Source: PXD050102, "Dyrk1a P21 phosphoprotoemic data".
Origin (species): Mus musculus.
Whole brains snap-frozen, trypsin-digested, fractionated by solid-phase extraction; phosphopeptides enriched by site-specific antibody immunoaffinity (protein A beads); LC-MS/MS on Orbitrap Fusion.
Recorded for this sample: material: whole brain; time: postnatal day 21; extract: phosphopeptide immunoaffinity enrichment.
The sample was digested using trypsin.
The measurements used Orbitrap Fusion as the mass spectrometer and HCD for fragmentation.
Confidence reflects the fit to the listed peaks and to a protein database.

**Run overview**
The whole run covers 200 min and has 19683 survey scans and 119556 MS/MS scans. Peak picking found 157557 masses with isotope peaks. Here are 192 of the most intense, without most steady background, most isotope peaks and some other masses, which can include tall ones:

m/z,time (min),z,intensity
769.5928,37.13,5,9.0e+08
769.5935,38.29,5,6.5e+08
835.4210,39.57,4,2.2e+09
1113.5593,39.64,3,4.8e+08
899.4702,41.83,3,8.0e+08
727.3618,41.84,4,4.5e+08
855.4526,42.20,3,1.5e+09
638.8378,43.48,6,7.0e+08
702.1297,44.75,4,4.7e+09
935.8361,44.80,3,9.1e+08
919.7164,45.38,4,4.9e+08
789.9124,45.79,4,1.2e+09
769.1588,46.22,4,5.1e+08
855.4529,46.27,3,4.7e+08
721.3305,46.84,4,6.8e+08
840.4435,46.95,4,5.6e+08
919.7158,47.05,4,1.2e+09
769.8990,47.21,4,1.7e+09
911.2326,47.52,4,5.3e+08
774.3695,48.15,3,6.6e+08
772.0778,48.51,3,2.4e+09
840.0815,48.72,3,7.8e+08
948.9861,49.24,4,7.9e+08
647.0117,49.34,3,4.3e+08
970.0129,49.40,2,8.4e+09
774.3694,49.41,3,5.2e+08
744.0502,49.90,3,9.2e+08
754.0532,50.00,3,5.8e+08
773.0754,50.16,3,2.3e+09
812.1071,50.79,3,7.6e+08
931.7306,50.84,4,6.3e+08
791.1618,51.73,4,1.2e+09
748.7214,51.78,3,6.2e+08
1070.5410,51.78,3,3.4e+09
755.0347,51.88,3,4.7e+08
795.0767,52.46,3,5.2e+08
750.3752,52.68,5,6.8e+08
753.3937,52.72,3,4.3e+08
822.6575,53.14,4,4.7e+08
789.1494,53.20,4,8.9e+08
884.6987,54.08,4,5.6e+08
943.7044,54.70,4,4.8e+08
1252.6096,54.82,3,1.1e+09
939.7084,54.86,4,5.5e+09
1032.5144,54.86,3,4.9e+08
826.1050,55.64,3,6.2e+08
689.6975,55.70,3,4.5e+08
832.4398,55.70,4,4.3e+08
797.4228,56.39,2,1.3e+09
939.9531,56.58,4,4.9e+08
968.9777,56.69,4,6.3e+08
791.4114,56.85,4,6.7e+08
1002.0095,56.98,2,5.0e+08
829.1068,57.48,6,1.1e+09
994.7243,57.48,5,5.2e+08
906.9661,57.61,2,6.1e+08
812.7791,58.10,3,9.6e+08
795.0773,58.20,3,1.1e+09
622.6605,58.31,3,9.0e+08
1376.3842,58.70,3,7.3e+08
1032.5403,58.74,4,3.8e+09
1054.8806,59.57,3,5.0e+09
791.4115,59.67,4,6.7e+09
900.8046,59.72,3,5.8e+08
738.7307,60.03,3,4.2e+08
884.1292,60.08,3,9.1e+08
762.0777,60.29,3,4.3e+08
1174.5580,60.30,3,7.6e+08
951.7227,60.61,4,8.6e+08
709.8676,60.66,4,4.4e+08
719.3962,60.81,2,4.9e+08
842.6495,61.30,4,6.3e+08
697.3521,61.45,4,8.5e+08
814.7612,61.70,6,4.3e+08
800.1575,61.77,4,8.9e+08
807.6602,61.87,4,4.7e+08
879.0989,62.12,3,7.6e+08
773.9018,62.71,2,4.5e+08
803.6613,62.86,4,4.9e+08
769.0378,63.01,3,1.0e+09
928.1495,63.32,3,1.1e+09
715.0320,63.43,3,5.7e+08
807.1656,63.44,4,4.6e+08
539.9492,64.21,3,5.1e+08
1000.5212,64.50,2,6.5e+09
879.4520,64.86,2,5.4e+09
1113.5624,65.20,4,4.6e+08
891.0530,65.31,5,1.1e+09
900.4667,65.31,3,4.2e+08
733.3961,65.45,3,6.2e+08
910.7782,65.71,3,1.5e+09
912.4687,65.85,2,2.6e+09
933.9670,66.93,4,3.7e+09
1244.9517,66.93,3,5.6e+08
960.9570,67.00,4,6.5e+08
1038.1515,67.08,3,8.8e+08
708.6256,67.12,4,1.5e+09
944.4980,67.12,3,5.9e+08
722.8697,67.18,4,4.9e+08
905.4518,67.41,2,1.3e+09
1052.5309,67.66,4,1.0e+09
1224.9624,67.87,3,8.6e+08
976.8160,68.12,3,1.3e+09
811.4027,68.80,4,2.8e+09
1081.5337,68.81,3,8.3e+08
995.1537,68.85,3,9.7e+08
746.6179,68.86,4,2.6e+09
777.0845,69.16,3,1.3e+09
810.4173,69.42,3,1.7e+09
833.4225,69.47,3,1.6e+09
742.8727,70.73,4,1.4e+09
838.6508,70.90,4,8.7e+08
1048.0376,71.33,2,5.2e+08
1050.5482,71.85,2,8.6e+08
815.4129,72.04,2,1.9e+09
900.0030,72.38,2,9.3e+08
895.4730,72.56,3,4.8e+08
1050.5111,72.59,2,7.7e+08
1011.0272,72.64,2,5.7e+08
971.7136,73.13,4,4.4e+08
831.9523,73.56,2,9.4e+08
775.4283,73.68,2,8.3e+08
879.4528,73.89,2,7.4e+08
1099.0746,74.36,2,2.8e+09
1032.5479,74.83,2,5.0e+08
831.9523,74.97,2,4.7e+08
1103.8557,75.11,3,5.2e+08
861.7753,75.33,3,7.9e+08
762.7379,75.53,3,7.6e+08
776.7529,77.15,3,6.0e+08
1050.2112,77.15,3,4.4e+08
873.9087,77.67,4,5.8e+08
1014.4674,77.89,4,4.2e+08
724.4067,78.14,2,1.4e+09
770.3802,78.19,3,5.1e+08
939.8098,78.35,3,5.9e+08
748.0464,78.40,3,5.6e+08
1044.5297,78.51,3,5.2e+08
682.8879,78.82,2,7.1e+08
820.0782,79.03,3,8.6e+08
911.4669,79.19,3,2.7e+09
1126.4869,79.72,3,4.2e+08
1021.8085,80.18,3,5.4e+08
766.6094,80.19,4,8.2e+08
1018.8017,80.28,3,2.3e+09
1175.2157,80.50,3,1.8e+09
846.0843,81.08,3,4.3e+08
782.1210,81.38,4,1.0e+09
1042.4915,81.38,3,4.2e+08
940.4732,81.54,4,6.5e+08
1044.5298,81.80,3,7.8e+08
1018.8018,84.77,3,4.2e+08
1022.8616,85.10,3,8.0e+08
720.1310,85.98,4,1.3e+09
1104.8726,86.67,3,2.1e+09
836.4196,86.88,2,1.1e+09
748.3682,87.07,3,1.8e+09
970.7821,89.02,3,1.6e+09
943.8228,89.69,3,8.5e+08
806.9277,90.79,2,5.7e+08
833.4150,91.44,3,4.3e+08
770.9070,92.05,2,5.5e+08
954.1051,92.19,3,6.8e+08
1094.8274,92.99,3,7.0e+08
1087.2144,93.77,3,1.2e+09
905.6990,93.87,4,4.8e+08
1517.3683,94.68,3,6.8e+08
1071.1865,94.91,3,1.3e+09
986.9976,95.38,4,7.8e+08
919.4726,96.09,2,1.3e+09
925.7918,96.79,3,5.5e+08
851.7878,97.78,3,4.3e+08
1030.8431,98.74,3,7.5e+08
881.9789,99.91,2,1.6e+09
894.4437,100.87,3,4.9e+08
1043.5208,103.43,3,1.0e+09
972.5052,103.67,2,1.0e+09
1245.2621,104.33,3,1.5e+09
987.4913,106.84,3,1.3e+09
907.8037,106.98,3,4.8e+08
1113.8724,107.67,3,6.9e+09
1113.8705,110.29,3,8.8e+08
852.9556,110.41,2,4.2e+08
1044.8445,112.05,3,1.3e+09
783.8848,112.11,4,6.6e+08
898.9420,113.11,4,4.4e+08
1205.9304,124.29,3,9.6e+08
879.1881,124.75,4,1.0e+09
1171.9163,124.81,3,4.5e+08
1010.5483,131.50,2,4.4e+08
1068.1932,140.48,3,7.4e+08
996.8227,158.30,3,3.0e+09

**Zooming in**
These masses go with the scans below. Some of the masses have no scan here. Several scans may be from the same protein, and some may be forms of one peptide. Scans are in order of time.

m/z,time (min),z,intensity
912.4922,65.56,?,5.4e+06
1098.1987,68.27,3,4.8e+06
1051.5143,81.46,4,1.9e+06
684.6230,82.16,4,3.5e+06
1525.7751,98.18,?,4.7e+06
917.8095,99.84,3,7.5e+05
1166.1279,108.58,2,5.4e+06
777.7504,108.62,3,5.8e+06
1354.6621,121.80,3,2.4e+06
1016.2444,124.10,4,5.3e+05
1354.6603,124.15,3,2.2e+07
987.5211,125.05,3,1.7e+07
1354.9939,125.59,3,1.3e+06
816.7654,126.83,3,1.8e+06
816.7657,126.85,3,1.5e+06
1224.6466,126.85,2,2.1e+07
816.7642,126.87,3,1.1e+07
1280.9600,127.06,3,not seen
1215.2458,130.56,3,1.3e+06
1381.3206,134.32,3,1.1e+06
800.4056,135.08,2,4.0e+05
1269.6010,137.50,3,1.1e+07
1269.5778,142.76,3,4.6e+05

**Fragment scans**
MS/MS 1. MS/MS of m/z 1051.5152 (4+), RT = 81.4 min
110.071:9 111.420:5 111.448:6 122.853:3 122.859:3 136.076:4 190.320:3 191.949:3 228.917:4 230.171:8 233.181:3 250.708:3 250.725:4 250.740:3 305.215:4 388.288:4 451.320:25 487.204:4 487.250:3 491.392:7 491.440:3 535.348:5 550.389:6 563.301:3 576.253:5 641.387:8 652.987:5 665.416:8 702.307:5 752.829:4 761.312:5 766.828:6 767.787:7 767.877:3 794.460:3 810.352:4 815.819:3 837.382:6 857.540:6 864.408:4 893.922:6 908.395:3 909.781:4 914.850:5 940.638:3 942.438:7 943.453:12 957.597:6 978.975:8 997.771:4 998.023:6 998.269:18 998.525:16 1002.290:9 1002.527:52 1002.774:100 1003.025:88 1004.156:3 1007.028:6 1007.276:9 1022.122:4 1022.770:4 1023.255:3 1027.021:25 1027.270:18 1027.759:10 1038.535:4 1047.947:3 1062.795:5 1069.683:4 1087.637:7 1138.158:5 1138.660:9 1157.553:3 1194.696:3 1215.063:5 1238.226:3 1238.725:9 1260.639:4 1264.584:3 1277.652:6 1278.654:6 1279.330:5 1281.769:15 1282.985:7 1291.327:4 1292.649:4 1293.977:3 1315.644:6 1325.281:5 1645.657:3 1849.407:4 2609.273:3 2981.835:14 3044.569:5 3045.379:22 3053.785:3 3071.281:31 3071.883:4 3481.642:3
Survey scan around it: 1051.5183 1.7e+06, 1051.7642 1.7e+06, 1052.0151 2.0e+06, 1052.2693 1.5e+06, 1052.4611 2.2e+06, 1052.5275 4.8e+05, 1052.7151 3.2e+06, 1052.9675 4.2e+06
Best hit: (+304.21)-EESYES(+79.97)S(+79.97)GEHESLTMESLK(+304.21)PDEGK(+304.21)K(+304.21)
How sure: 65%
Alternatives: (+304.21)-EES(+79.97)Y(+79.97)ESSGEHESLTMESLK(+304.21)PDEGK(+304.21)K(+304.21), 10%
Peak assignments under the best match: 451.320 y1 +K(+304.21), 940.638 y3 +GK(+304.21), 1069.683 y4 +E, 535.348 y4(2+), 1281.769 y6 +PD, 641.387 y6(2+), 857.540 y7(2+) +K(+304.21), 957.597 y9(2+) +SL, 1022.122 y10(2+) +E, 1087.637 y11(2+) +M, 1138.158 y12(2+) +T, 1194.696 y13(2+) +L, 1238.226 y14(2+) +S, 563.301 b2 +(+304.21)-EE, 942.438 b5 +SYE, 815.819 b11-H3PO4(2+), 1027.021 precursor-H3PO4(4+), 110.071 imm H, 136.076 imm Y, 305.215 whole tag, 1027.270 precursor-H3PO4(4+) iso1, 1138.660 y12(2+) iso1, 1238.725 y14(2+) iso1

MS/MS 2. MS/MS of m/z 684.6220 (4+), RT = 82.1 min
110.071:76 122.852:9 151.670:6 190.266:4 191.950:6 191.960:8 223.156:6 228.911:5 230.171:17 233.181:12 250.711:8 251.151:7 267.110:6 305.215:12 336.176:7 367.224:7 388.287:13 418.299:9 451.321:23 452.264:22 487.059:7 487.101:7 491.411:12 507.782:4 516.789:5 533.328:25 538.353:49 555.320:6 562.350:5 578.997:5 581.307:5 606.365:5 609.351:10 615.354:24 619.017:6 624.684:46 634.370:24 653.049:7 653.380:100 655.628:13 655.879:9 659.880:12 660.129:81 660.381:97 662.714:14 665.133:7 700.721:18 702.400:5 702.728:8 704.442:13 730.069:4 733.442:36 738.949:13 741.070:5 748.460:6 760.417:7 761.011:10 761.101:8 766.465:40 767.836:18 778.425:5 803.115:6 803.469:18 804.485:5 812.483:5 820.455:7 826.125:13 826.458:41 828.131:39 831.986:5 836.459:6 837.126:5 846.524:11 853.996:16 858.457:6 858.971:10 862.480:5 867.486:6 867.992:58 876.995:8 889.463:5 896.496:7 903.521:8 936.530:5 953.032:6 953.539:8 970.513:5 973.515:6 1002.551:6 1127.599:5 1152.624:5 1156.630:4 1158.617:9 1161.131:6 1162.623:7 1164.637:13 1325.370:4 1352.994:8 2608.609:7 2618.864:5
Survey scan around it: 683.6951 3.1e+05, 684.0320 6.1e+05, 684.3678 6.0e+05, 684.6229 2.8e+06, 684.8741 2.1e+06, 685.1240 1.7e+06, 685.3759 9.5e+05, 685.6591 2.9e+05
Best hit: (+304.21)-LDTVLEK(+304.21)S(+79.97)EEHIDSK(+304.21)
How sure: 99%
Peak assignments: 451.321 y1 +K(+304.21), 538.353 y2 +S, 653.380 y3 +D, 766.465 y4 +I, 903.521 y5 +H, 452.264 y5(2+), 516.789 y6(2+) +E, 581.307 y7(2+) +E, 418.299 b1 +(+304.21)-L, 533.328 b2 +D, 634.370 b3 +T, 733.442 b4 +V, 846.524 b5 +L, 704.442 b7(2+) +EK(+304.21), 748.460 y4-H2O, 507.782 y6-H2O(2+), 896.496 y10-H3PO4(2+), 953.032 y11-H3PO4(2+), 738.949 b8-H3PO4(2+), 803.469 b9-H3PO4(2+), 867.992 b10-H3PO4(2+), 936.530 b11-H3PO4(2+), 660.129 precursor-H3PO4(4+), 223.156 int. HI-CO, 251.151 int. HI, 267.110 int. EH, 562.350 int. EK(+304.21), 110.071 imm H, 305.215 whole tag, 660.381 precursor-H3PO4(4+) iso1, 953.539 y11-H3PO4(2+) iso1

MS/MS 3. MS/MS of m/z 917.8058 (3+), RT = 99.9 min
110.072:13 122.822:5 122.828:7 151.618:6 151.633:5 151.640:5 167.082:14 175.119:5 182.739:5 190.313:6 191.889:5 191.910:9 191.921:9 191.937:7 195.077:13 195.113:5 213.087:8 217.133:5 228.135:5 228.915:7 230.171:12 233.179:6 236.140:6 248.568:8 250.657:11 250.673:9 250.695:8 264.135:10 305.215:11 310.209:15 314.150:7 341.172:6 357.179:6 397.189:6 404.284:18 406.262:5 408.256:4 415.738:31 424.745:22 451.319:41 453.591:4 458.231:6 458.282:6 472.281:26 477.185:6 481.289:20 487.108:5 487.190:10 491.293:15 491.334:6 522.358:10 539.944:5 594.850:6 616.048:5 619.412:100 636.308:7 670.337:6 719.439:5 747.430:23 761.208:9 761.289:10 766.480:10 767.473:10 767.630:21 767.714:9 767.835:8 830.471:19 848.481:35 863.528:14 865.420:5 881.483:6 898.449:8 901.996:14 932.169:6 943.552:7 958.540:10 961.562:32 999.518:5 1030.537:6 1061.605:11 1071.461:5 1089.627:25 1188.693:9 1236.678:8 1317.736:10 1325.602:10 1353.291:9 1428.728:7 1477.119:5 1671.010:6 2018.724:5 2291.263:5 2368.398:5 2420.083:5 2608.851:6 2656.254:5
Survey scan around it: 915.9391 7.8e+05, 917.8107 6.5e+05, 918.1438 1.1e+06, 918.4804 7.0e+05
Best hit: (+304.21)-VTGGQTIQVETSSES(+79.97)PFPAK(+304.21)
How sure: 90%
Peak assignments: 451.319 y1 +K(+304.21), 522.358 y2 +A, 619.412 y3 +P, 310.209 y3(2+), 766.480 y4 +F, 863.528 y5 +P, 1030.537 y6 +S(+79.97), 404.284 b1 +(+304.21)-V, 747.430 b5, 848.481 b6 +T, 961.562 b7 +I, 1089.627 b8 +Q, 1188.693 b9 +V, 1317.736 b10 +E, 1061.605 y7-H3PO4, 830.471 b6-H2O, 943.552 b7-H2O, 719.439 a5, 357.179 int. QVE, 305.215 whole tag

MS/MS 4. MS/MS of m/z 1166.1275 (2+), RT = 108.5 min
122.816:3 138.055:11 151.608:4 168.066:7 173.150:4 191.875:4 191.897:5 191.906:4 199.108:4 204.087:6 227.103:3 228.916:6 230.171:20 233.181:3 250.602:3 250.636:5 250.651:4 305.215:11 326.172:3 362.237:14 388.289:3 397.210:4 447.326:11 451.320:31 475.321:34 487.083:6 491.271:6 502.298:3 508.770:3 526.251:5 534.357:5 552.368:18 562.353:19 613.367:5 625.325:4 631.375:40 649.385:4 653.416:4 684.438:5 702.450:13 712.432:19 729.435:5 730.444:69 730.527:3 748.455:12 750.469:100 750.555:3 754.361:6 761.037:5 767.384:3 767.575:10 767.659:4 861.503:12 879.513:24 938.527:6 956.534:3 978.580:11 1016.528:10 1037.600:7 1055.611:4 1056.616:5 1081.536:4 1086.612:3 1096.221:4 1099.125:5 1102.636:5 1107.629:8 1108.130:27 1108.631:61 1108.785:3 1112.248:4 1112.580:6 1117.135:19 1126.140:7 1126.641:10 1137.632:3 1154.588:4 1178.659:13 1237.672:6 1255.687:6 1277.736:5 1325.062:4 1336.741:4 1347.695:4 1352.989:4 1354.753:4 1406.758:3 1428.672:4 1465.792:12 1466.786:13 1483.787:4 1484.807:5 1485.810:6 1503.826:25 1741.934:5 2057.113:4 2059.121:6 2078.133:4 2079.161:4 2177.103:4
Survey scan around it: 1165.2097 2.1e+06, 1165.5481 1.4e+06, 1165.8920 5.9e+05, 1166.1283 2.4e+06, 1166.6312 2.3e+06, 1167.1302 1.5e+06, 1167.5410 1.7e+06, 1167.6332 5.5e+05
Best hit: (+304.21)-GLSS(+79.97)VPEVAEVEPTTK(+304.21)
How sure: 99%
Peak assignments: 451.320 y1 +K(+304.21), 552.368 y2 +T, 653.416 y3 +T, 750.469 y4 +P, 879.513 y5 +E, 978.580 y6 +V, 1107.629 y7 +E, 1178.659 y8 +A, 1277.736 y9 +V, 1503.826 y11 +PE, 362.237 b1 +(+304.21)-G, 475.321 b2 +L, 562.353 b3 +S, 861.503 y5-H2O, 1485.810 y11-H2O, 631.375 b4-H3PO4, 730.444 b5-H3PO4, 956.534 b7-H3PO4, 1055.611 b8-H3PO4, 1126.641 b9-H3PO4, 1255.687 b10-H3PO4, 1354.753 b11-H3PO4, 1483.787 b12-H3PO4, 447.326 a2, 534.357 a3, 1117.135 precursor-H3PO4(2+), 199.108 int. PT, 227.103 int. PE, 326.172 int. VPE, 397.210 int. PEVA, 526.251 int. PEVAE, 625.325 int. PEVAEV, 305.215 whole tag, 1056.616 b8-H3PO4 iso1

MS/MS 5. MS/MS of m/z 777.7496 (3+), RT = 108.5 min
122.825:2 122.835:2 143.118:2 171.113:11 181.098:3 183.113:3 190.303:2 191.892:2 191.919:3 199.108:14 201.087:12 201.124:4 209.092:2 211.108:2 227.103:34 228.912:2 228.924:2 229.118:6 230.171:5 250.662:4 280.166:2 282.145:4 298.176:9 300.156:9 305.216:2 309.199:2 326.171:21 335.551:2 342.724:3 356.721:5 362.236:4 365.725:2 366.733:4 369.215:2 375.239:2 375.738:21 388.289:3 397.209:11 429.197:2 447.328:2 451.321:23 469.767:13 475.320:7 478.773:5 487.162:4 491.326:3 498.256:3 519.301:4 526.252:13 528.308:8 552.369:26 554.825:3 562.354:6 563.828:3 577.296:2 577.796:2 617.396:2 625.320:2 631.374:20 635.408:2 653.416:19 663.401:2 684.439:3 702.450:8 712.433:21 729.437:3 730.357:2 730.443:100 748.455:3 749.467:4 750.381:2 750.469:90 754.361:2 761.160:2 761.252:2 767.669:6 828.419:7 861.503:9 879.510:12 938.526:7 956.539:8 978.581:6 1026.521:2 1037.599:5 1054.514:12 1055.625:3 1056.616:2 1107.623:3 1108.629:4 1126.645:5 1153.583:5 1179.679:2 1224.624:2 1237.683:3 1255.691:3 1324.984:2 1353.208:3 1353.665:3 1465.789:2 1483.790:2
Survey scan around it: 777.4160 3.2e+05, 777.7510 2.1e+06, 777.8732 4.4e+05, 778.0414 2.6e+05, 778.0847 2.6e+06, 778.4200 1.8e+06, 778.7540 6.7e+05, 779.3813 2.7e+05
Same neutral mass as scan 4, at another charge and at about the same time. The peaks in common include that scan's b3, y1, y2, y3, y4, y5, y6 and y7.
Best hit: (+304.21)-GLSS(+79.97)VPEVAEVEPTTK(+304.21)
How sure: 98%
Peak assignments: 451.321 y1 +K(+304.21), 552.369 y2 +T, 653.416 y3 +T, 750.469 y4 +P, 375.738 y4(2+), 879.510 y5 +E, 978.581 y6 +V, 1107.623 y7 +E, 362.236 b1 +(+304.21)-G, 475.320 b2 +L, 562.354 b3 +S, 828.419 b5 +S(+79.97)V, 1054.514 b7 +PE, 1153.583 b8 +V, 1224.624 b9 +A, 1353.665 b10 +E, 635.408 y3-H2O, 366.733 y4-H2O(2+), 861.503 y5-H2O, 631.374 b4-H3PO4, 730.443 b5-H3PO4, 956.539 b7-H3PO4, 1126.645 b9-H3PO4, 1255.691 b10-H3PO4, 1483.790 b12-H3PO4, 447.328 a2, 1026.521 a7, 143.118 int. VA-CO, 171.113 int. VA, 181.098 int. PT-H2O, 183.113 int. LS-H2O, 199.108 int. PT, 201.087 int. AE, 201.124 int. LS, 209.092 int. PE-H2O, 211.108 int. EV-H2O, 227.103 int. PE, 229.118 int. EV, 282.145 int. EVA-H2O, 300.156 int. EVA, 326.171 int. VPE, 397.209 int. PEVA, 429.197 int. EVAE, 526.252 int. PEVAE, 625.320 int. PEVAEV, 305.216 whole tag, 1108.629 y7 iso1

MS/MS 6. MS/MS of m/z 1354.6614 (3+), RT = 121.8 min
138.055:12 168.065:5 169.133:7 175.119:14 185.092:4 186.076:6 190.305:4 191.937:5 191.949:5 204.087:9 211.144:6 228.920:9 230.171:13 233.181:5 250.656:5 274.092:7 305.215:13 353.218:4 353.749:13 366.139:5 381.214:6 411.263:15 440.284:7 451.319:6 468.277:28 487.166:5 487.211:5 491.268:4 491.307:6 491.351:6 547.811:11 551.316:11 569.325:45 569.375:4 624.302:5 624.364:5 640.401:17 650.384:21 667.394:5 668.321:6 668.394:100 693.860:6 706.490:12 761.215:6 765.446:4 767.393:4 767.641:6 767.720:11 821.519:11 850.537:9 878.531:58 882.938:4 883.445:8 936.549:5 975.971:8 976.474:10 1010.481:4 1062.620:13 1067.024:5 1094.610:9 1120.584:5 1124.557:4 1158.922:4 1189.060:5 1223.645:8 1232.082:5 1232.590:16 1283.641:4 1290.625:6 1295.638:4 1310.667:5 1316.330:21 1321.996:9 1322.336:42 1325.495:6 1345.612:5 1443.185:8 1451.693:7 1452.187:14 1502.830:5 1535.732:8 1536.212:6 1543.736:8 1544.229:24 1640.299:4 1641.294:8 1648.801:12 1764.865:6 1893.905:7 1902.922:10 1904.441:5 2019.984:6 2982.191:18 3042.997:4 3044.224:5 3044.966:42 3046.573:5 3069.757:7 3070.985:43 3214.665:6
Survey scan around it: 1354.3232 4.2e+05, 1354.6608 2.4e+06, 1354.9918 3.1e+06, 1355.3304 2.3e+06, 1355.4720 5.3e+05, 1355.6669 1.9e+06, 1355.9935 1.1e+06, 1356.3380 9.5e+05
Best hit: (+304.21)-YTVPLPSPVQDSENLS(+79.97)GESGSFYEGTDDK(+304.21)VR
How sure: 95%
Peak assignments: 175.119 y1 +R, 706.490 y3 +K(+304.21)V, 353.749 y3(2+), 821.519 y4 +D, 411.263 y4(2+), 936.549 y5 +D, 1094.610 y7 +GT, 547.811 y7(2+), 1223.645 y8 +E, 693.860 y9(2+) +Y, 767.393 y10(2+) +F, 1764.865 y13 +SGS, 882.938 y13(2+), 1893.905 y14 +E, 975.971 y15(2+) +G, 468.277 b1 +(+304.21)-Y, 569.325 b2 +T, 668.394 b3 +V, 765.446 b4 +P, 878.531 b5 +L, 1062.620 b7 +PS, 2019.984 y16-H3PO4, 1010.481 y16-H3PO4(2+), 1067.024 y17-H3PO4(2+), 1232.082 y20-H3PO4(2+), 1451.693 y24-H3PO4(2+), 1543.736 y26-H3PO4(2+), 1648.801 y28-H3PO4(2+), 551.316 b2-H2O, 650.384 b3-H2O, 440.284 a1, 640.401 a3, 850.537 a5, 1321.996 precursor-H3PO4(3+), 185.092 int. PS, 211.144 int. PL, 381.214 int. PSPV, 624.302 int. PSPVQD, 305.215 whole tag, 883.445 y13(2+) iso1, 976.474 y15(2+) iso1, 1322.336 precursor-H3PO4(3+) iso1, 1452.187 y24-H3PO4(2+) iso1, 1544.229 y26-H3PO4(2+) iso1

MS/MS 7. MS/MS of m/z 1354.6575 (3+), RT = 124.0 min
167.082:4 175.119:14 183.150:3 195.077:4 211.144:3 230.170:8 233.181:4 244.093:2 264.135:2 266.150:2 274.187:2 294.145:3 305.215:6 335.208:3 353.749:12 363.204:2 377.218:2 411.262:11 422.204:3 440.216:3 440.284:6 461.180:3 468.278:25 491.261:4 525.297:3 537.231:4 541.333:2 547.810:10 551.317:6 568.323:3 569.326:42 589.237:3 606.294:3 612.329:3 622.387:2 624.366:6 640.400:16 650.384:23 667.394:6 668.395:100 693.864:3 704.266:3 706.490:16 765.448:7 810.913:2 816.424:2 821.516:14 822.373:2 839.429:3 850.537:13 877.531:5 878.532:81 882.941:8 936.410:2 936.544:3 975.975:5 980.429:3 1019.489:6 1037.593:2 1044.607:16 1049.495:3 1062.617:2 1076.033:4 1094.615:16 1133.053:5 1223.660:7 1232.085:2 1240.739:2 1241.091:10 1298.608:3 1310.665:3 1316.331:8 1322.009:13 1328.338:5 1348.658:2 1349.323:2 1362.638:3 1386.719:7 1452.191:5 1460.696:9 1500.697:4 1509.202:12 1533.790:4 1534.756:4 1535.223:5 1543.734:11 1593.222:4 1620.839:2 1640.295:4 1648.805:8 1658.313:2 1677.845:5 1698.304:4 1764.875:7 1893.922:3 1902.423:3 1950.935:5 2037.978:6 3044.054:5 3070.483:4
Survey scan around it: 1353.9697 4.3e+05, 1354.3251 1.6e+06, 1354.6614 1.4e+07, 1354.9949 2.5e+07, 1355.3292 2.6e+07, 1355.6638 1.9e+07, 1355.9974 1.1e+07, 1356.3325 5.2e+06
Same precursor as scan 6, but 2 min later. A modification may sit on another residue here, which would move the fragments between the two sites. The peaks in common include that scan's y7, y7(2+), y8, y9(2+), y13, y13(2+), y14 and y15(2+).
Best hit: (+304.21)-YTVPLPS(+79.97)PVQDSENLSGESGSFYEGTDDK(+304.21)VR
How sure: 99%
Peak assignments: 175.119 y1 +R, 274.187 y2 +V, 706.490 y3 +K(+304.21), 353.749 y3(2+), 821.516 y4 +D, 411.262 y4(2+), 936.544 y5 +D, 1037.593 y6 +T, 1094.615 y7 +G, 547.810 y7(2+), 1223.660 y8 +E, 612.329 y8(2+), 1386.719 y9 +Y, 693.864 y9(2+), 1533.790 y10 +F, 810.913 y11(2+) +S, 1677.845 y12 +G, 839.429 y12(2+), 1764.875 y13 +S, 882.941 y13(2+), 1893.922 y14 +E, 1950.935 y15 +G, 975.975 y15(2+), 2037.978 y16 +S, 1019.489 y16(2+), 1076.033 y17(2+) +L, 1133.053 y18(2+) +N, 1241.091 y20(2+) +SE, 1298.608 y21(2+) +D, 1362.638 y22(2+) +Q, 1460.696 y24(2+) +PV, 468.278 b1 +(+304.21)-Y, 569.326 b2 +T, 668.395 b3 +V, 765.448 b4 +P, 878.532 b5 +L, 1232.085 y20-H2O(2+), 1452.191 y24-NH3(2+), 1543.734 y26-H3PO4(2+), 1648.805 y28-H3PO4(2+), 551.317 b2-H2O, 650.384 b3-H2O, 1044.607 b7-H3PO4, 1240.739 b9-H3PO4, 440.284 a1, 541.333 a2, 640.400 a3, 850.537 a5, 1322.009 precursor-H3PO4(3+), 1348.658 precursor-H2O(3+), 183.150 int. PL-CO, 211.144 int. PL, 244.093 int. QD, 440.216 int. PVQD, 461.180 int. PS(+79.97)PV, 589.237 int. PS(+79.97)PVQ, 704.266 int. PS(+79.97)PVQD, 305.215 whole tag

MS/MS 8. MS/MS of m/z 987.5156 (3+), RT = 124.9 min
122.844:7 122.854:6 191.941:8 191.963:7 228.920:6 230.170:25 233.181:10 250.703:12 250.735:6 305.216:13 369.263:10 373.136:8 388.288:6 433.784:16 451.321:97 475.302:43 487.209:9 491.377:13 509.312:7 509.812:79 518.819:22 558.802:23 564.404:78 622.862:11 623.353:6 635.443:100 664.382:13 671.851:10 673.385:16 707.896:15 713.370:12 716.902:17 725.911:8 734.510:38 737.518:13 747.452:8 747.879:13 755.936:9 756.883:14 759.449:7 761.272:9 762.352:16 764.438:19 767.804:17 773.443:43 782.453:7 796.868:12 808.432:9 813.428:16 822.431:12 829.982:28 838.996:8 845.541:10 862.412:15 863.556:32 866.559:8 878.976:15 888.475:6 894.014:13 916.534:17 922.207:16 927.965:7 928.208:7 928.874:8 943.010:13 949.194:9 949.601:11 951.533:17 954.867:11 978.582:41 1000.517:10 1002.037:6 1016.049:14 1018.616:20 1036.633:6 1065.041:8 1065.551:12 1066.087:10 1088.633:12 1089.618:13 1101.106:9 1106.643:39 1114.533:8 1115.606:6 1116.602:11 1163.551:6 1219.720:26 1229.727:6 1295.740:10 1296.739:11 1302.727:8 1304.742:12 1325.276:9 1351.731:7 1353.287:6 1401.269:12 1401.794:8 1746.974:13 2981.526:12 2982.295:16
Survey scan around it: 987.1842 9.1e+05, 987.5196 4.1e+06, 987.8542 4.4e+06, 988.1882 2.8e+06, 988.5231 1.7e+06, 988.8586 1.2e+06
Best hit: (+304.21)-K(+304.21)ET(+79.97)S(+79.97)PETSLIQDEVALK(+304.21)
How sure: 95%
Peak assignments: 451.321 y1 +K(+304.21), 564.404 y2 +L, 635.443 y3 +A, 734.510 y4 +V, 863.556 y5 +E, 978.582 y6 +D, 1106.643 y7 +Q, 1219.720 y8 +I, 1746.974 y13, 737.518 b1 +(+304.21)-K(+304.21), 369.263 b1(2+), 866.559 b2 +E, 433.784 b2(2+), 927.965 b10(2+), 1163.551 b14(2+), 845.541 y5-H2O, 1088.633 y7-H2O, 1089.618 y7-NH3, 949.601 b3-H3PO4, 475.302 b3-H3PO4(2+), 1116.602 b4-H3PO4, 558.802 b4-H3PO4(2+), 671.851 b6-H3PO4(2+), 762.352 b7-H2O(2+), 822.431 b9-H3PO4(2+), 862.412 b9-H2O(2+), 878.976 b10-H3PO4(2+), 943.010 b11-H3PO4(2+), 1000.517 b12-H3PO4(2+), 1065.041 b13-H3PO4(2+), 954.867 precursor-H3PO4(3+), 373.136 int. QDE, 305.216 whole tag, 1065.551 b13-H3PO4(2+) iso1

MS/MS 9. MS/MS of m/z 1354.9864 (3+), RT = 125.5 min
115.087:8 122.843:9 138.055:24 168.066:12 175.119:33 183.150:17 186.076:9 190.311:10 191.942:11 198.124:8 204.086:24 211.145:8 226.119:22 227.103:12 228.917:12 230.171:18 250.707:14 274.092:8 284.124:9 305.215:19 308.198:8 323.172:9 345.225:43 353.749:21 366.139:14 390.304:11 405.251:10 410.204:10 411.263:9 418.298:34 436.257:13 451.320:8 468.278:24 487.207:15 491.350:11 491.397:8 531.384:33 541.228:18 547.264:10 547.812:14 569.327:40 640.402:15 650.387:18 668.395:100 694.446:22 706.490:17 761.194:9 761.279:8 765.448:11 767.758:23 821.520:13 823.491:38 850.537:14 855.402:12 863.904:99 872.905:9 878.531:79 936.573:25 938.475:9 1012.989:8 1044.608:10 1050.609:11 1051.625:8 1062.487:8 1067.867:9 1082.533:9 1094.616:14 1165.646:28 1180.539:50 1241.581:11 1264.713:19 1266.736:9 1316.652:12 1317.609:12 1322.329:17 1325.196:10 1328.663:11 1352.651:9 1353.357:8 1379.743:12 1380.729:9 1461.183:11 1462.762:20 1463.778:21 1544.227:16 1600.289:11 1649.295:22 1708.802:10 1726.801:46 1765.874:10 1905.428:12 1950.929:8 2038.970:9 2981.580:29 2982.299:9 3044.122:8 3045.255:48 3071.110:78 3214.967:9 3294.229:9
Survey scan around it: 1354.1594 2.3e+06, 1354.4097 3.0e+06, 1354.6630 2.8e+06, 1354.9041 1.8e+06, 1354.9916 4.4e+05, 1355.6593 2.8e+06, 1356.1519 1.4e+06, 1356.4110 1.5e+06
Compared with scan 6, the neutral mass is about 0.97 Da heavier. The peaks in common include scan 6's b5, y1, y3, y3(2+), y4, y4(2+), y7 and y7(2+).
Best hit: (+304.21)-YTVPLPS(+79.97)PVQDSEN(+0.98)LSGESGSFYEGTDDK(+304.21)VR
How sure: 85%
Peak assignments: 175.119 y1 +R, 706.490 y3 +K(+304.21)V, 353.749 y3(2+), 821.520 y4 +D, 411.263 y4(2+), 1094.616 y7 +GTD, 547.812 y7(2+), 1950.929 y15, 1241.581 y20(2+), 1461.183 y24(2+), 468.278 b1 +(+304.21)-Y, 569.327 b2 +T, 668.395 b3 +V, 765.448 b4 +P, 878.531 b5 +L, 1544.227 y26-H3PO4(2+), 1649.295 y28-H3PO4(2+), 650.387 b3-H2O, 1044.608 b7-H3PO4, 640.402 a3, 850.537 a5, 1322.329 precursor-H3PO4(3+), 308.198 int. PLP, 305.215 whole tag

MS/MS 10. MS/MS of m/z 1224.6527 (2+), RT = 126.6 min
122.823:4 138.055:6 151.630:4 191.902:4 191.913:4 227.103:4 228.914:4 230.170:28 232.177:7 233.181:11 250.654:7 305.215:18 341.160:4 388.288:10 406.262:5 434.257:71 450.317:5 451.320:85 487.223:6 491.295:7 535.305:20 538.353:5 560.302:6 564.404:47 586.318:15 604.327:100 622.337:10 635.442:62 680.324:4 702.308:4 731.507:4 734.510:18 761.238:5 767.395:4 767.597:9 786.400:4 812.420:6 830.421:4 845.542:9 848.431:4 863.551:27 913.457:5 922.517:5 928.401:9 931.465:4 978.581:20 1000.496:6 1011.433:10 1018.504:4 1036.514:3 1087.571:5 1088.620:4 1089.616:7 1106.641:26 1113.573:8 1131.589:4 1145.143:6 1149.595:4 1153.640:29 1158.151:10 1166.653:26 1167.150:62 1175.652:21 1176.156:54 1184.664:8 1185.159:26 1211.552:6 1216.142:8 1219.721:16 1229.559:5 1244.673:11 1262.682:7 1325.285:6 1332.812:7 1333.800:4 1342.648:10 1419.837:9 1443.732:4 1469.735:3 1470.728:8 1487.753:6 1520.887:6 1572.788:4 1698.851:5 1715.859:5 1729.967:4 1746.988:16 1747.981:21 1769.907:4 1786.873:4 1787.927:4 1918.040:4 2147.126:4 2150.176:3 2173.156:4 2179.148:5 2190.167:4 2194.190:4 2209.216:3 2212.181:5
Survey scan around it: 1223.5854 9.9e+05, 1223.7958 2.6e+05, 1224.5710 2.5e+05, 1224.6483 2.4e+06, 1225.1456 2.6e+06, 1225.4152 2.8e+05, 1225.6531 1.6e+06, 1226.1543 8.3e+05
Compared with scan 8, the neutral mass is about 512.23 Da lighter. The peaks in common include scan 8's y2, y3, y4, y5, y6, y7, y8 and y13.
Best hit: (+304.21)-ETS(+79.97)PETSLIQDEVALK(+304.21)
How sure: 99%
Peak assignments: 451.320 y1 +K(+304.21), 564.404 y2 +L, 635.442 y3 +A, 734.510 y4 +V, 863.551 y5 +E, 978.581 y6 +D, 1106.641 y7 +Q, 1219.721 y8 +I, 1332.812 y9 +L, 1419.837 y10 +S, 1520.887 y11 +T, 1746.988 y13 +PE, 434.257 b1 +(+304.21)-E, 535.305 b2 +T, 702.308 b3 +S(+79.97), 928.401 b5 +PE, 1229.559 b8 +TSL, 1342.648 b9 +I, 845.542 y5-H2O, 1088.620 y7-H2O, 1089.616 y7-NH3, 1729.967 y13-NH3, 604.327 b3-H3PO4, 830.421 b5-H3PO4, 931.465 b6-H3PO4, 1011.433 b6-H2O, 1018.504 b7-H3PO4, 1131.589 b8-H3PO4, 1211.552 b8-H2O, 1244.673 b9-H3PO4, 1487.753 b11-H3PO4, 1715.859 b13-H3PO4, 406.262 a1, 1175.652 precursor-H3PO4(2+), 1216.142 precursor-NH3(2+), 227.103 int. PE, 305.215 whole tag, 1176.156 precursor-H3PO4(2+) iso1, 1747.981 y13 iso1

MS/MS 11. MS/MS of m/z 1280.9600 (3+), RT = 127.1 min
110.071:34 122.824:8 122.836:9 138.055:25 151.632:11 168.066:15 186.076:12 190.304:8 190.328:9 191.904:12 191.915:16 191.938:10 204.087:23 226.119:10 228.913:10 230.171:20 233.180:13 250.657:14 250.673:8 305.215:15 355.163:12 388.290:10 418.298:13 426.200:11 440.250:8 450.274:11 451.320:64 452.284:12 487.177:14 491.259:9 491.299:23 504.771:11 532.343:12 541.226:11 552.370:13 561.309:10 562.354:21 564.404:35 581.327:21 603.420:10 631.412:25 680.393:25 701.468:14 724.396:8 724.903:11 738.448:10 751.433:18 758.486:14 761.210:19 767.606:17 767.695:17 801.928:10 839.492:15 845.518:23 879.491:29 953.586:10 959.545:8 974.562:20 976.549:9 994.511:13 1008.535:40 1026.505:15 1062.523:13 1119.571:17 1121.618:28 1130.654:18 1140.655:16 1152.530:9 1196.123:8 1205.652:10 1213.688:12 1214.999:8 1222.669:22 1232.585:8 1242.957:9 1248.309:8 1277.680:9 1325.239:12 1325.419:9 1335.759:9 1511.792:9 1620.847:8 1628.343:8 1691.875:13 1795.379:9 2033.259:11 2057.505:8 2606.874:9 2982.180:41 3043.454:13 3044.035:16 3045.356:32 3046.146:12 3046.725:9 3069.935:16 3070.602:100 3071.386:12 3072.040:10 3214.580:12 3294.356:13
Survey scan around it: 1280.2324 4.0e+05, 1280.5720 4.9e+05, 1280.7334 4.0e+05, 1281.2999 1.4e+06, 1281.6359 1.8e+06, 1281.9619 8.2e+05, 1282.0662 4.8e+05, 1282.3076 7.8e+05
Best hit: (+304.21)-FEVAQELTLSS(+79.97)EAPQEADSFM(+15.99)GVESGHIK(+304.21)
How sure: 55%
Alternatives: (+304.21)-FEVAQELTLS(+79.97)SEAPQEADSFM(+15.99)GVESGHIK(+304.21), 40%
Peak assignments under the best match: 451.320 y1 +K(+304.21), 564.404 y2 +I, 701.468 y3 +H, 758.486 y4 +G, 845.518 y5 +S, 974.562 y6 +E, 1130.654 y8 +GV, 1277.680 y9 +M(+15.99), 1511.792 y11 +SF, 1026.505 y16(2+), 452.284 b1 +(+304.21)-F, 581.327 b2 +E, 680.393 b3 +V, 751.433 b4 +A, 879.491 b5 +Q, 1008.535 b6 +E, 1121.618 b7 +L, 1222.669 b8 +T, 1335.759 b9 +L, 1213.688 y9-CH4SO, 994.511 y16-CH4SO(2+), 1620.847 b12-H3PO4, 1691.875 b13-H3PO4, 1248.309 precursor-H3PO4(3+), 355.163 int. PQE, 426.200 int. EAPQ, 541.226 int. PQEAD, 110.071 imm H, 305.215 whole tag

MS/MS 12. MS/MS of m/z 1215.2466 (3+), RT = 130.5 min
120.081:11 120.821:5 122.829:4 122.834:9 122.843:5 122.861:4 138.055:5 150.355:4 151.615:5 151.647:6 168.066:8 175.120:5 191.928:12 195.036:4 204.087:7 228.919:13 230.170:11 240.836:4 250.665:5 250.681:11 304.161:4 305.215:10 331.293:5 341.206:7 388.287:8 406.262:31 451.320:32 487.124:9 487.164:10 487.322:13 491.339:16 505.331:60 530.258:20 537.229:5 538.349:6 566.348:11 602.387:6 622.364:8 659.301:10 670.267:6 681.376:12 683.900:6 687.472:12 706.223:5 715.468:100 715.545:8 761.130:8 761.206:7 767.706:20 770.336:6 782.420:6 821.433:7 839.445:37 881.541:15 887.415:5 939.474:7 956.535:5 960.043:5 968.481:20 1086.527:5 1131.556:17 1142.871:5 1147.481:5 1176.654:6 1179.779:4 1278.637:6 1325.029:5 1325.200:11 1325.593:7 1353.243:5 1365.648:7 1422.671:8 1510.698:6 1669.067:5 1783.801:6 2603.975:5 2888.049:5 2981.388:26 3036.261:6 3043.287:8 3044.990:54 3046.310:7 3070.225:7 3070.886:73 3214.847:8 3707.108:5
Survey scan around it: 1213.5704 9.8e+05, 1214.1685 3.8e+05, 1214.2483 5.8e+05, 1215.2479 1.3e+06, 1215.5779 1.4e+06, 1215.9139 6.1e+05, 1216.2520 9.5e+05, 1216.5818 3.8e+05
Best hit: (+304.21)-TVPLPS(+79.97)PVQDSENLSGESGSFYEGTDDK(+304.21)
How sure: 90%
Peak assignments: 451.320 y1 +K(+304.21), 566.348 y2 +D, 681.376 y3 +D, 782.420 y4 +T, 839.445 y5 +G, 968.481 y6 +E, 1131.556 y7 +Y, 1365.648 y9 +SF, 1422.671 y10 +G, 406.262 b1 +(+304.21)-T, 505.331 b2 +V, 602.387 b3 +P, 715.468 b4 +L, 821.433 y5-H2O, 487.322 b2-H2O, 881.541 b6-H3PO4, 687.472 a4, 120.081 imm F, 305.215 whole tag

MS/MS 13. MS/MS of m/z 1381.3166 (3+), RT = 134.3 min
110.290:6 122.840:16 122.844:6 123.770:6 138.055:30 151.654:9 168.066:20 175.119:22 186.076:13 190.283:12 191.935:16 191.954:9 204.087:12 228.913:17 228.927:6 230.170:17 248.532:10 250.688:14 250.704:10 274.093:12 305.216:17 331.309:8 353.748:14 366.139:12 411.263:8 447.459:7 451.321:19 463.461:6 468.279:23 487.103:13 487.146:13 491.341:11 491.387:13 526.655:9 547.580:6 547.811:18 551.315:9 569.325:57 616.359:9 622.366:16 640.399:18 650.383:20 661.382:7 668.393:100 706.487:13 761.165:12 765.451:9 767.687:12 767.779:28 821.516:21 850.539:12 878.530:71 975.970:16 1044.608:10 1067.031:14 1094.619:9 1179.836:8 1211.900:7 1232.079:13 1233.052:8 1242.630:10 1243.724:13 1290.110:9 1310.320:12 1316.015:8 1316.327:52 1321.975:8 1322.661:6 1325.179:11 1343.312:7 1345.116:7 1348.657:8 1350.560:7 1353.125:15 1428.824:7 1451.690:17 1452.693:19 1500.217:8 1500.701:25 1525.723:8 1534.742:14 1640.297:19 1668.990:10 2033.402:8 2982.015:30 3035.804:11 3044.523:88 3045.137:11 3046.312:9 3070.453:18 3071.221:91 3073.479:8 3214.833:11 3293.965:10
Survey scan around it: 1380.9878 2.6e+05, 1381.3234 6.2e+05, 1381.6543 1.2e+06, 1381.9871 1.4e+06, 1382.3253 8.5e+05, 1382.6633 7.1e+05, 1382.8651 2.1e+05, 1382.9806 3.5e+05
Compared with scan 6, this peptide measures about 79.97 Da heavier. Shared peaks include that scan's y1, y3, y3(2+), y4, y4(2+), y7, y7(2+) and y15(2+).
Best hit: (+304.21)-YTVPLPS(+79.97)PVQDSENLS(+79.97)GESGSFYEGTDDK(+304.21)VR
How sure: 55%
Alternatives: (+304.21)-YTVPLPS(+79.97)PVQDS(+79.97)ENLSGESGSFYEGTDDK(+304.21)VR, 25%; (+304.21)-YTVPLPS(+79.97)PVQDSENLSGES(+79.97)GSFYEGTDDK(+304.21)VR, 5%
Peak assignments under the best match: 175.119 y1 +R, 706.487 y3 +K(+304.21)V, 353.748 y3(2+), 821.516 y4 +D, 411.263 y4(2+), 1094.619 y7 +GTD, 547.811 y7(2+), 975.970 y15(2+), 468.279 b1 +(+304.21)-Y, 569.325 b2 +T, 668.393 b3 +V, 765.451 b4 +P, 878.530 b5 +L, 1067.031 y17-H3PO4(2+), 1232.079 y20-H3PO4(2+), 1451.690 y24-H3PO4(2+), 551.315 b2-H2O, 650.383 b3-H2O, 1044.608 b7-H3PO4, 640.399 a3, 850.539 a5, 1348.657 precursor-H3PO4(3+), 305.216 whole tag

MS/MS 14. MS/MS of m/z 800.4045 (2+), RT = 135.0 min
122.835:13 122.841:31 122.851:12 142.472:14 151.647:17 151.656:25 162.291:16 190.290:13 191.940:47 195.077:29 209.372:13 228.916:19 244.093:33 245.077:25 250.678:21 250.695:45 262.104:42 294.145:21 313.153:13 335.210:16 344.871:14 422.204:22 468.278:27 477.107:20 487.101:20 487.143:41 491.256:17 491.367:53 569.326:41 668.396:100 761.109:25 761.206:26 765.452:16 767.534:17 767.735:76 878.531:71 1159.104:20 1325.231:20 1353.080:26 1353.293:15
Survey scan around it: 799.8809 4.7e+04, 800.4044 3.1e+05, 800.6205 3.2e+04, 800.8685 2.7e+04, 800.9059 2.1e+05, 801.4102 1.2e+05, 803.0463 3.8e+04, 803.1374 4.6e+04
Compared with scan 7, this peptide measures about 2462.16 Da lighter. The peaks in common include scan 7's b1, b2, b3, b4 and b5.
Best hit: (+304.21)-YTVPLPS(+79.97)PVQD
How sure: 99%
Peak assignments: 262.104 y2 +QD, 468.278 b1 +(+304.21)-Y, 569.326 b2 +T, 668.396 b3 +V, 765.452 b4 +P, 878.531 b5 +L, 244.093 y2-H2O, 245.077 y2-NH3

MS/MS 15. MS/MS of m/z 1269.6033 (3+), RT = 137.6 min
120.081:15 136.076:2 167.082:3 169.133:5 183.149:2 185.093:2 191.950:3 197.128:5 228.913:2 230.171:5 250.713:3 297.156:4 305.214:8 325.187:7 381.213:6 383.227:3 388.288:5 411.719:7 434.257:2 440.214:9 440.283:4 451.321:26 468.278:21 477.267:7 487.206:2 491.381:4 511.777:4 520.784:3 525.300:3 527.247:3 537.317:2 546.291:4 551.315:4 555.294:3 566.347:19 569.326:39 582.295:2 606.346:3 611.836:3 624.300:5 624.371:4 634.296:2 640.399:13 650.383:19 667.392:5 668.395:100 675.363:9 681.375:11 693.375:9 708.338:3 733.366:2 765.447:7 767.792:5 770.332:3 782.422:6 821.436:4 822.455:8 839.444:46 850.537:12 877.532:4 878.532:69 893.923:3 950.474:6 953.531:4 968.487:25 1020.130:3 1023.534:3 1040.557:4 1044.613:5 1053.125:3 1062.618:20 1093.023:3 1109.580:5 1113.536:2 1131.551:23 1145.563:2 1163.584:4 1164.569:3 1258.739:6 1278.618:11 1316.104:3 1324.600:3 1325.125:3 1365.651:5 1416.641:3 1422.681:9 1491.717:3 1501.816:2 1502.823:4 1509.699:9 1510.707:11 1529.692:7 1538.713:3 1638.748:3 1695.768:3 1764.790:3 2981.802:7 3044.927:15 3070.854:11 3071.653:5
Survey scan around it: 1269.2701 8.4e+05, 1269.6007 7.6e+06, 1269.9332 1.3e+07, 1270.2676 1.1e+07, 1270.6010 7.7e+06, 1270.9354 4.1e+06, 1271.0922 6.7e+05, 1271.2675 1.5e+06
Compared with scan 12, the neutral mass is about 163.07 Da heavier. Shared peaks include scan 12's y2, y3, y4, y5, y6, y7, y9 and y10. Shifted by that mass: that scan's b1 to 569.326 (b2 here), b2 to 668.395 (b3 here), b3 to 765.447 (b4 here), b4 to 878.532 (b5 here).
Best hit: (+304.21)-YTVPLPSPVQDSENLS(+79.97)GESGSFYEGTDDK(+304.21)
How sure: 55%
Alternatives: (+304.21)-YTVPLPSPVQDS(+79.97)ENLSGESGSFYEGTDDK(+304.21), 40%
Peak assignments under the best match: 451.321 y1 +K(+304.21), 566.347 y2 +D, 681.375 y3 +D, 782.422 y4 +T, 839.444 y5 +G, 968.487 y6 +E, 1131.551 y7 +Y, 1278.618 y8 +F, 1365.651 y9 +S, 1422.681 y10 +G, 1509.699 y11 +S, 1638.748 y12 +E, 1695.768 y13 +G, 468.278 b1 +(+304.21)-Y, 569.326 b2 +T, 668.395 b3 +V, 765.447 b4 +P, 878.532 b5 +L, 1062.618 b7 +PS, 1258.739 b9 +PV, 1501.816 b11 +QD, 821.436 y5-H2O, 950.474 y6-H2O, 1113.536 y7-H2O, 1764.790 y14-H3PO4, 551.315 b2-H2O, 650.383 b3-H2O, 1044.613 b7-H2O, 440.283 a1, 640.399 a3, 850.537 a5, 167.082 int. PS-H2O, 169.133 int. VP-CO, 185.093 int. PS, 197.128 int. VP, 325.187 int. PVQ, 381.213 int. PSPV, 440.214 int. PVQD, 527.247 int. PVQDS, 624.300 int. PSPVQD, 120.081 imm F, 136.076 imm Y, 305.214 whole tag, 1510.707 y11 iso1

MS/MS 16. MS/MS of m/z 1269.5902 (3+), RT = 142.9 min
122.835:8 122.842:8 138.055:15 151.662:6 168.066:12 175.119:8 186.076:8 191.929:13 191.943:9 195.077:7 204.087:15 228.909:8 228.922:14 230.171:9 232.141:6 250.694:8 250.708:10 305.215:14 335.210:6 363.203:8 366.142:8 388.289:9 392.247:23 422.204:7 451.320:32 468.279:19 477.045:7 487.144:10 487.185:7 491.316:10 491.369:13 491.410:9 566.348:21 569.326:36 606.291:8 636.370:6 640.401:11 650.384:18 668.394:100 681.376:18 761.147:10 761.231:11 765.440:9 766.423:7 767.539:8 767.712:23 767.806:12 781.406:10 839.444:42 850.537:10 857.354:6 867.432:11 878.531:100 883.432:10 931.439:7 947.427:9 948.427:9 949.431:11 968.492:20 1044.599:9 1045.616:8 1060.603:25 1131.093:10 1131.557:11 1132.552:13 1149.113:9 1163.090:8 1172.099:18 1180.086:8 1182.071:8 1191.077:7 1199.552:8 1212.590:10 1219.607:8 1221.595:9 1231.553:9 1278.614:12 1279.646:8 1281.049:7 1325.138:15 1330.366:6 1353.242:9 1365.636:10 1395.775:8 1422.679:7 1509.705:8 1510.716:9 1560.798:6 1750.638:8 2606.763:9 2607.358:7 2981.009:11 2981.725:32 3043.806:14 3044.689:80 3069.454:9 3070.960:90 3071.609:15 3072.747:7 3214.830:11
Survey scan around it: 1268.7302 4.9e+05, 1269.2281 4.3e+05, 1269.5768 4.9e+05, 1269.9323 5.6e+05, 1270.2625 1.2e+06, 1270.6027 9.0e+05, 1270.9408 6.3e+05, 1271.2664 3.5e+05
Relative to scan 12, this peptide measures about 163.03 Da heavier. The peaks in common include scan 12's y1, y2, y3, y5, y6, y7, y9 and y10.
Best hit: (+304.21)-YTVPLPS(+79.97)PVQDSENLSGESGSFYEGTDDK(+304.21)
How sure: 80%
Peak assignments: 451.320 y1 +K(+304.21), 566.348 y2 +D, 681.376 y3 +D, 839.444 y5 +GT, 968.492 y6 +E, 1131.557 y7 +Y, 1278.614 y8 +F, 1365.636 y9 +S, 1422.679 y10 +G, 1509.705 y11 +S, 468.279 b1 +(+304.21)-Y, 569.326 b2 +T, 668.394 b3 +V, 765.440 b4 +P, 878.531 b5 +L, 650.384 b3-H2O, 1044.599 b7-H3PO4, 640.401 a3, 850.537 a5, 305.215 whole tag, 1132.552 y7 iso1, 1510.716 y11 iso1

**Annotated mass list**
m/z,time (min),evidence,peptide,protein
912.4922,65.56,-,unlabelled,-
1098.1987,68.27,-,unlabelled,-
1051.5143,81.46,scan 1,(+304.21)-EESYES(+79.97)S(+79.97)GEHESLTMESLK(+304.21)PDEGK(+304.21)K(+304.21) (uncertain),"Map2, if the peptide is right"
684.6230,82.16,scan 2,(+304.21)-LDTVLEK(+304.21)S(+79.97)EEHIDSK(+304.21),Map2
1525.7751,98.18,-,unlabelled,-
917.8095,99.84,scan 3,(+304.21)-VTGGQTIQVETSSES(+79.97)PFPAK(+304.21),Map2
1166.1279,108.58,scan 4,(+304.21)-GLSS(+79.97)VPEVAEVEPTTK(+304.21),Map2
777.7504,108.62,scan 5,(+304.21)-GLSS(+79.97)VPEVAEVEPTTK(+304.21),Map2
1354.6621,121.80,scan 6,(+304.21)-YTVPLPSPVQDSENLS(+79.97)GESGSFYEGTDDK(+304.21)VR,Map2
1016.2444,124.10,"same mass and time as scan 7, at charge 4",(+304.21)-YTVPLPS(+79.97)PVQDSENLSGESGSFYEGTDDK(+304.21)VR,Map2
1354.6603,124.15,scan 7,(+304.21)-YTVPLPS(+79.97)PVQDSENLSGESGSFYEGTDDK(+304.21)VR,Map2
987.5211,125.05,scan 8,(+304.21)-K(+304.21)ET(+79.97)S(+79.97)PETSLIQDEVALK(+304.21),Map2
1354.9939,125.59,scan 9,(+304.21)-YTVPLPS(+79.97)PVQDSEN(+0.98)LSGESGSFYEGTDDK(+304.21)VR,Map2
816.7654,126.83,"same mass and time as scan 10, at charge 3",(+304.21)-ETS(+79.97)PETSLIQDEVALK(+304.21),Map2
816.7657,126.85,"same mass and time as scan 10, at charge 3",(+304.21)-ETS(+79.97)PETSLIQDEVALK(+304.21),Map2
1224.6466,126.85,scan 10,(+304.21)-ETS(+79.97)PETSLIQDEVALK(+304.21),Map2
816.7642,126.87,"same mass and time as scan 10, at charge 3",(+304.21)-ETS(+79.97)PETSLIQDEVALK(+304.21),Map2
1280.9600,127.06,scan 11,(+304.21)-FEVAQELTLSS(+79.97)EAPQEADSFM(+15.99)GVESGHIK(+304.21) (site uncertain),Map2
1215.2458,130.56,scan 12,(+304.21)-TVPLPS(+79.97)PVQDSENLSGESGSFYEGTDDK(+304.21),Map2
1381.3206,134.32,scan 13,(+304.21)-YTVPLPS(+79.97)PVQDSENLS(+79.97)GESGSFYEGTDDK(+304.21)VR (site uncertain),Map2
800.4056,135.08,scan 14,(+304.21)-YTVPLPS(+79.97)PVQD,Map2
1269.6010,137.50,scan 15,(+304.21)-YTVPLPSPVQDSENLS(+79.97)GESGSFYEGTDDK(+304.21) (site uncertain),Map2
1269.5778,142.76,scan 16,(+304.21)-YTVPLPS(+79.97)PVQDSENLSGESGSFYEGTDDK(+304.21) (uncertain),"Map2, if the peptide is right"

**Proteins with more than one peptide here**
- Scans 2, 3, 4, 5, 6, 7, 8, 9, 10, 11, 12, 13, 14 and 15: 10 peptides of Microtubule-associated protein 2 (Map2, P20357). These scans cover residues 776-795, 877-907, 962-976, 1020-1035, 1078-1106 and 1158-1174 of its 1828 residues. Scans 1 and 16 may belong here too.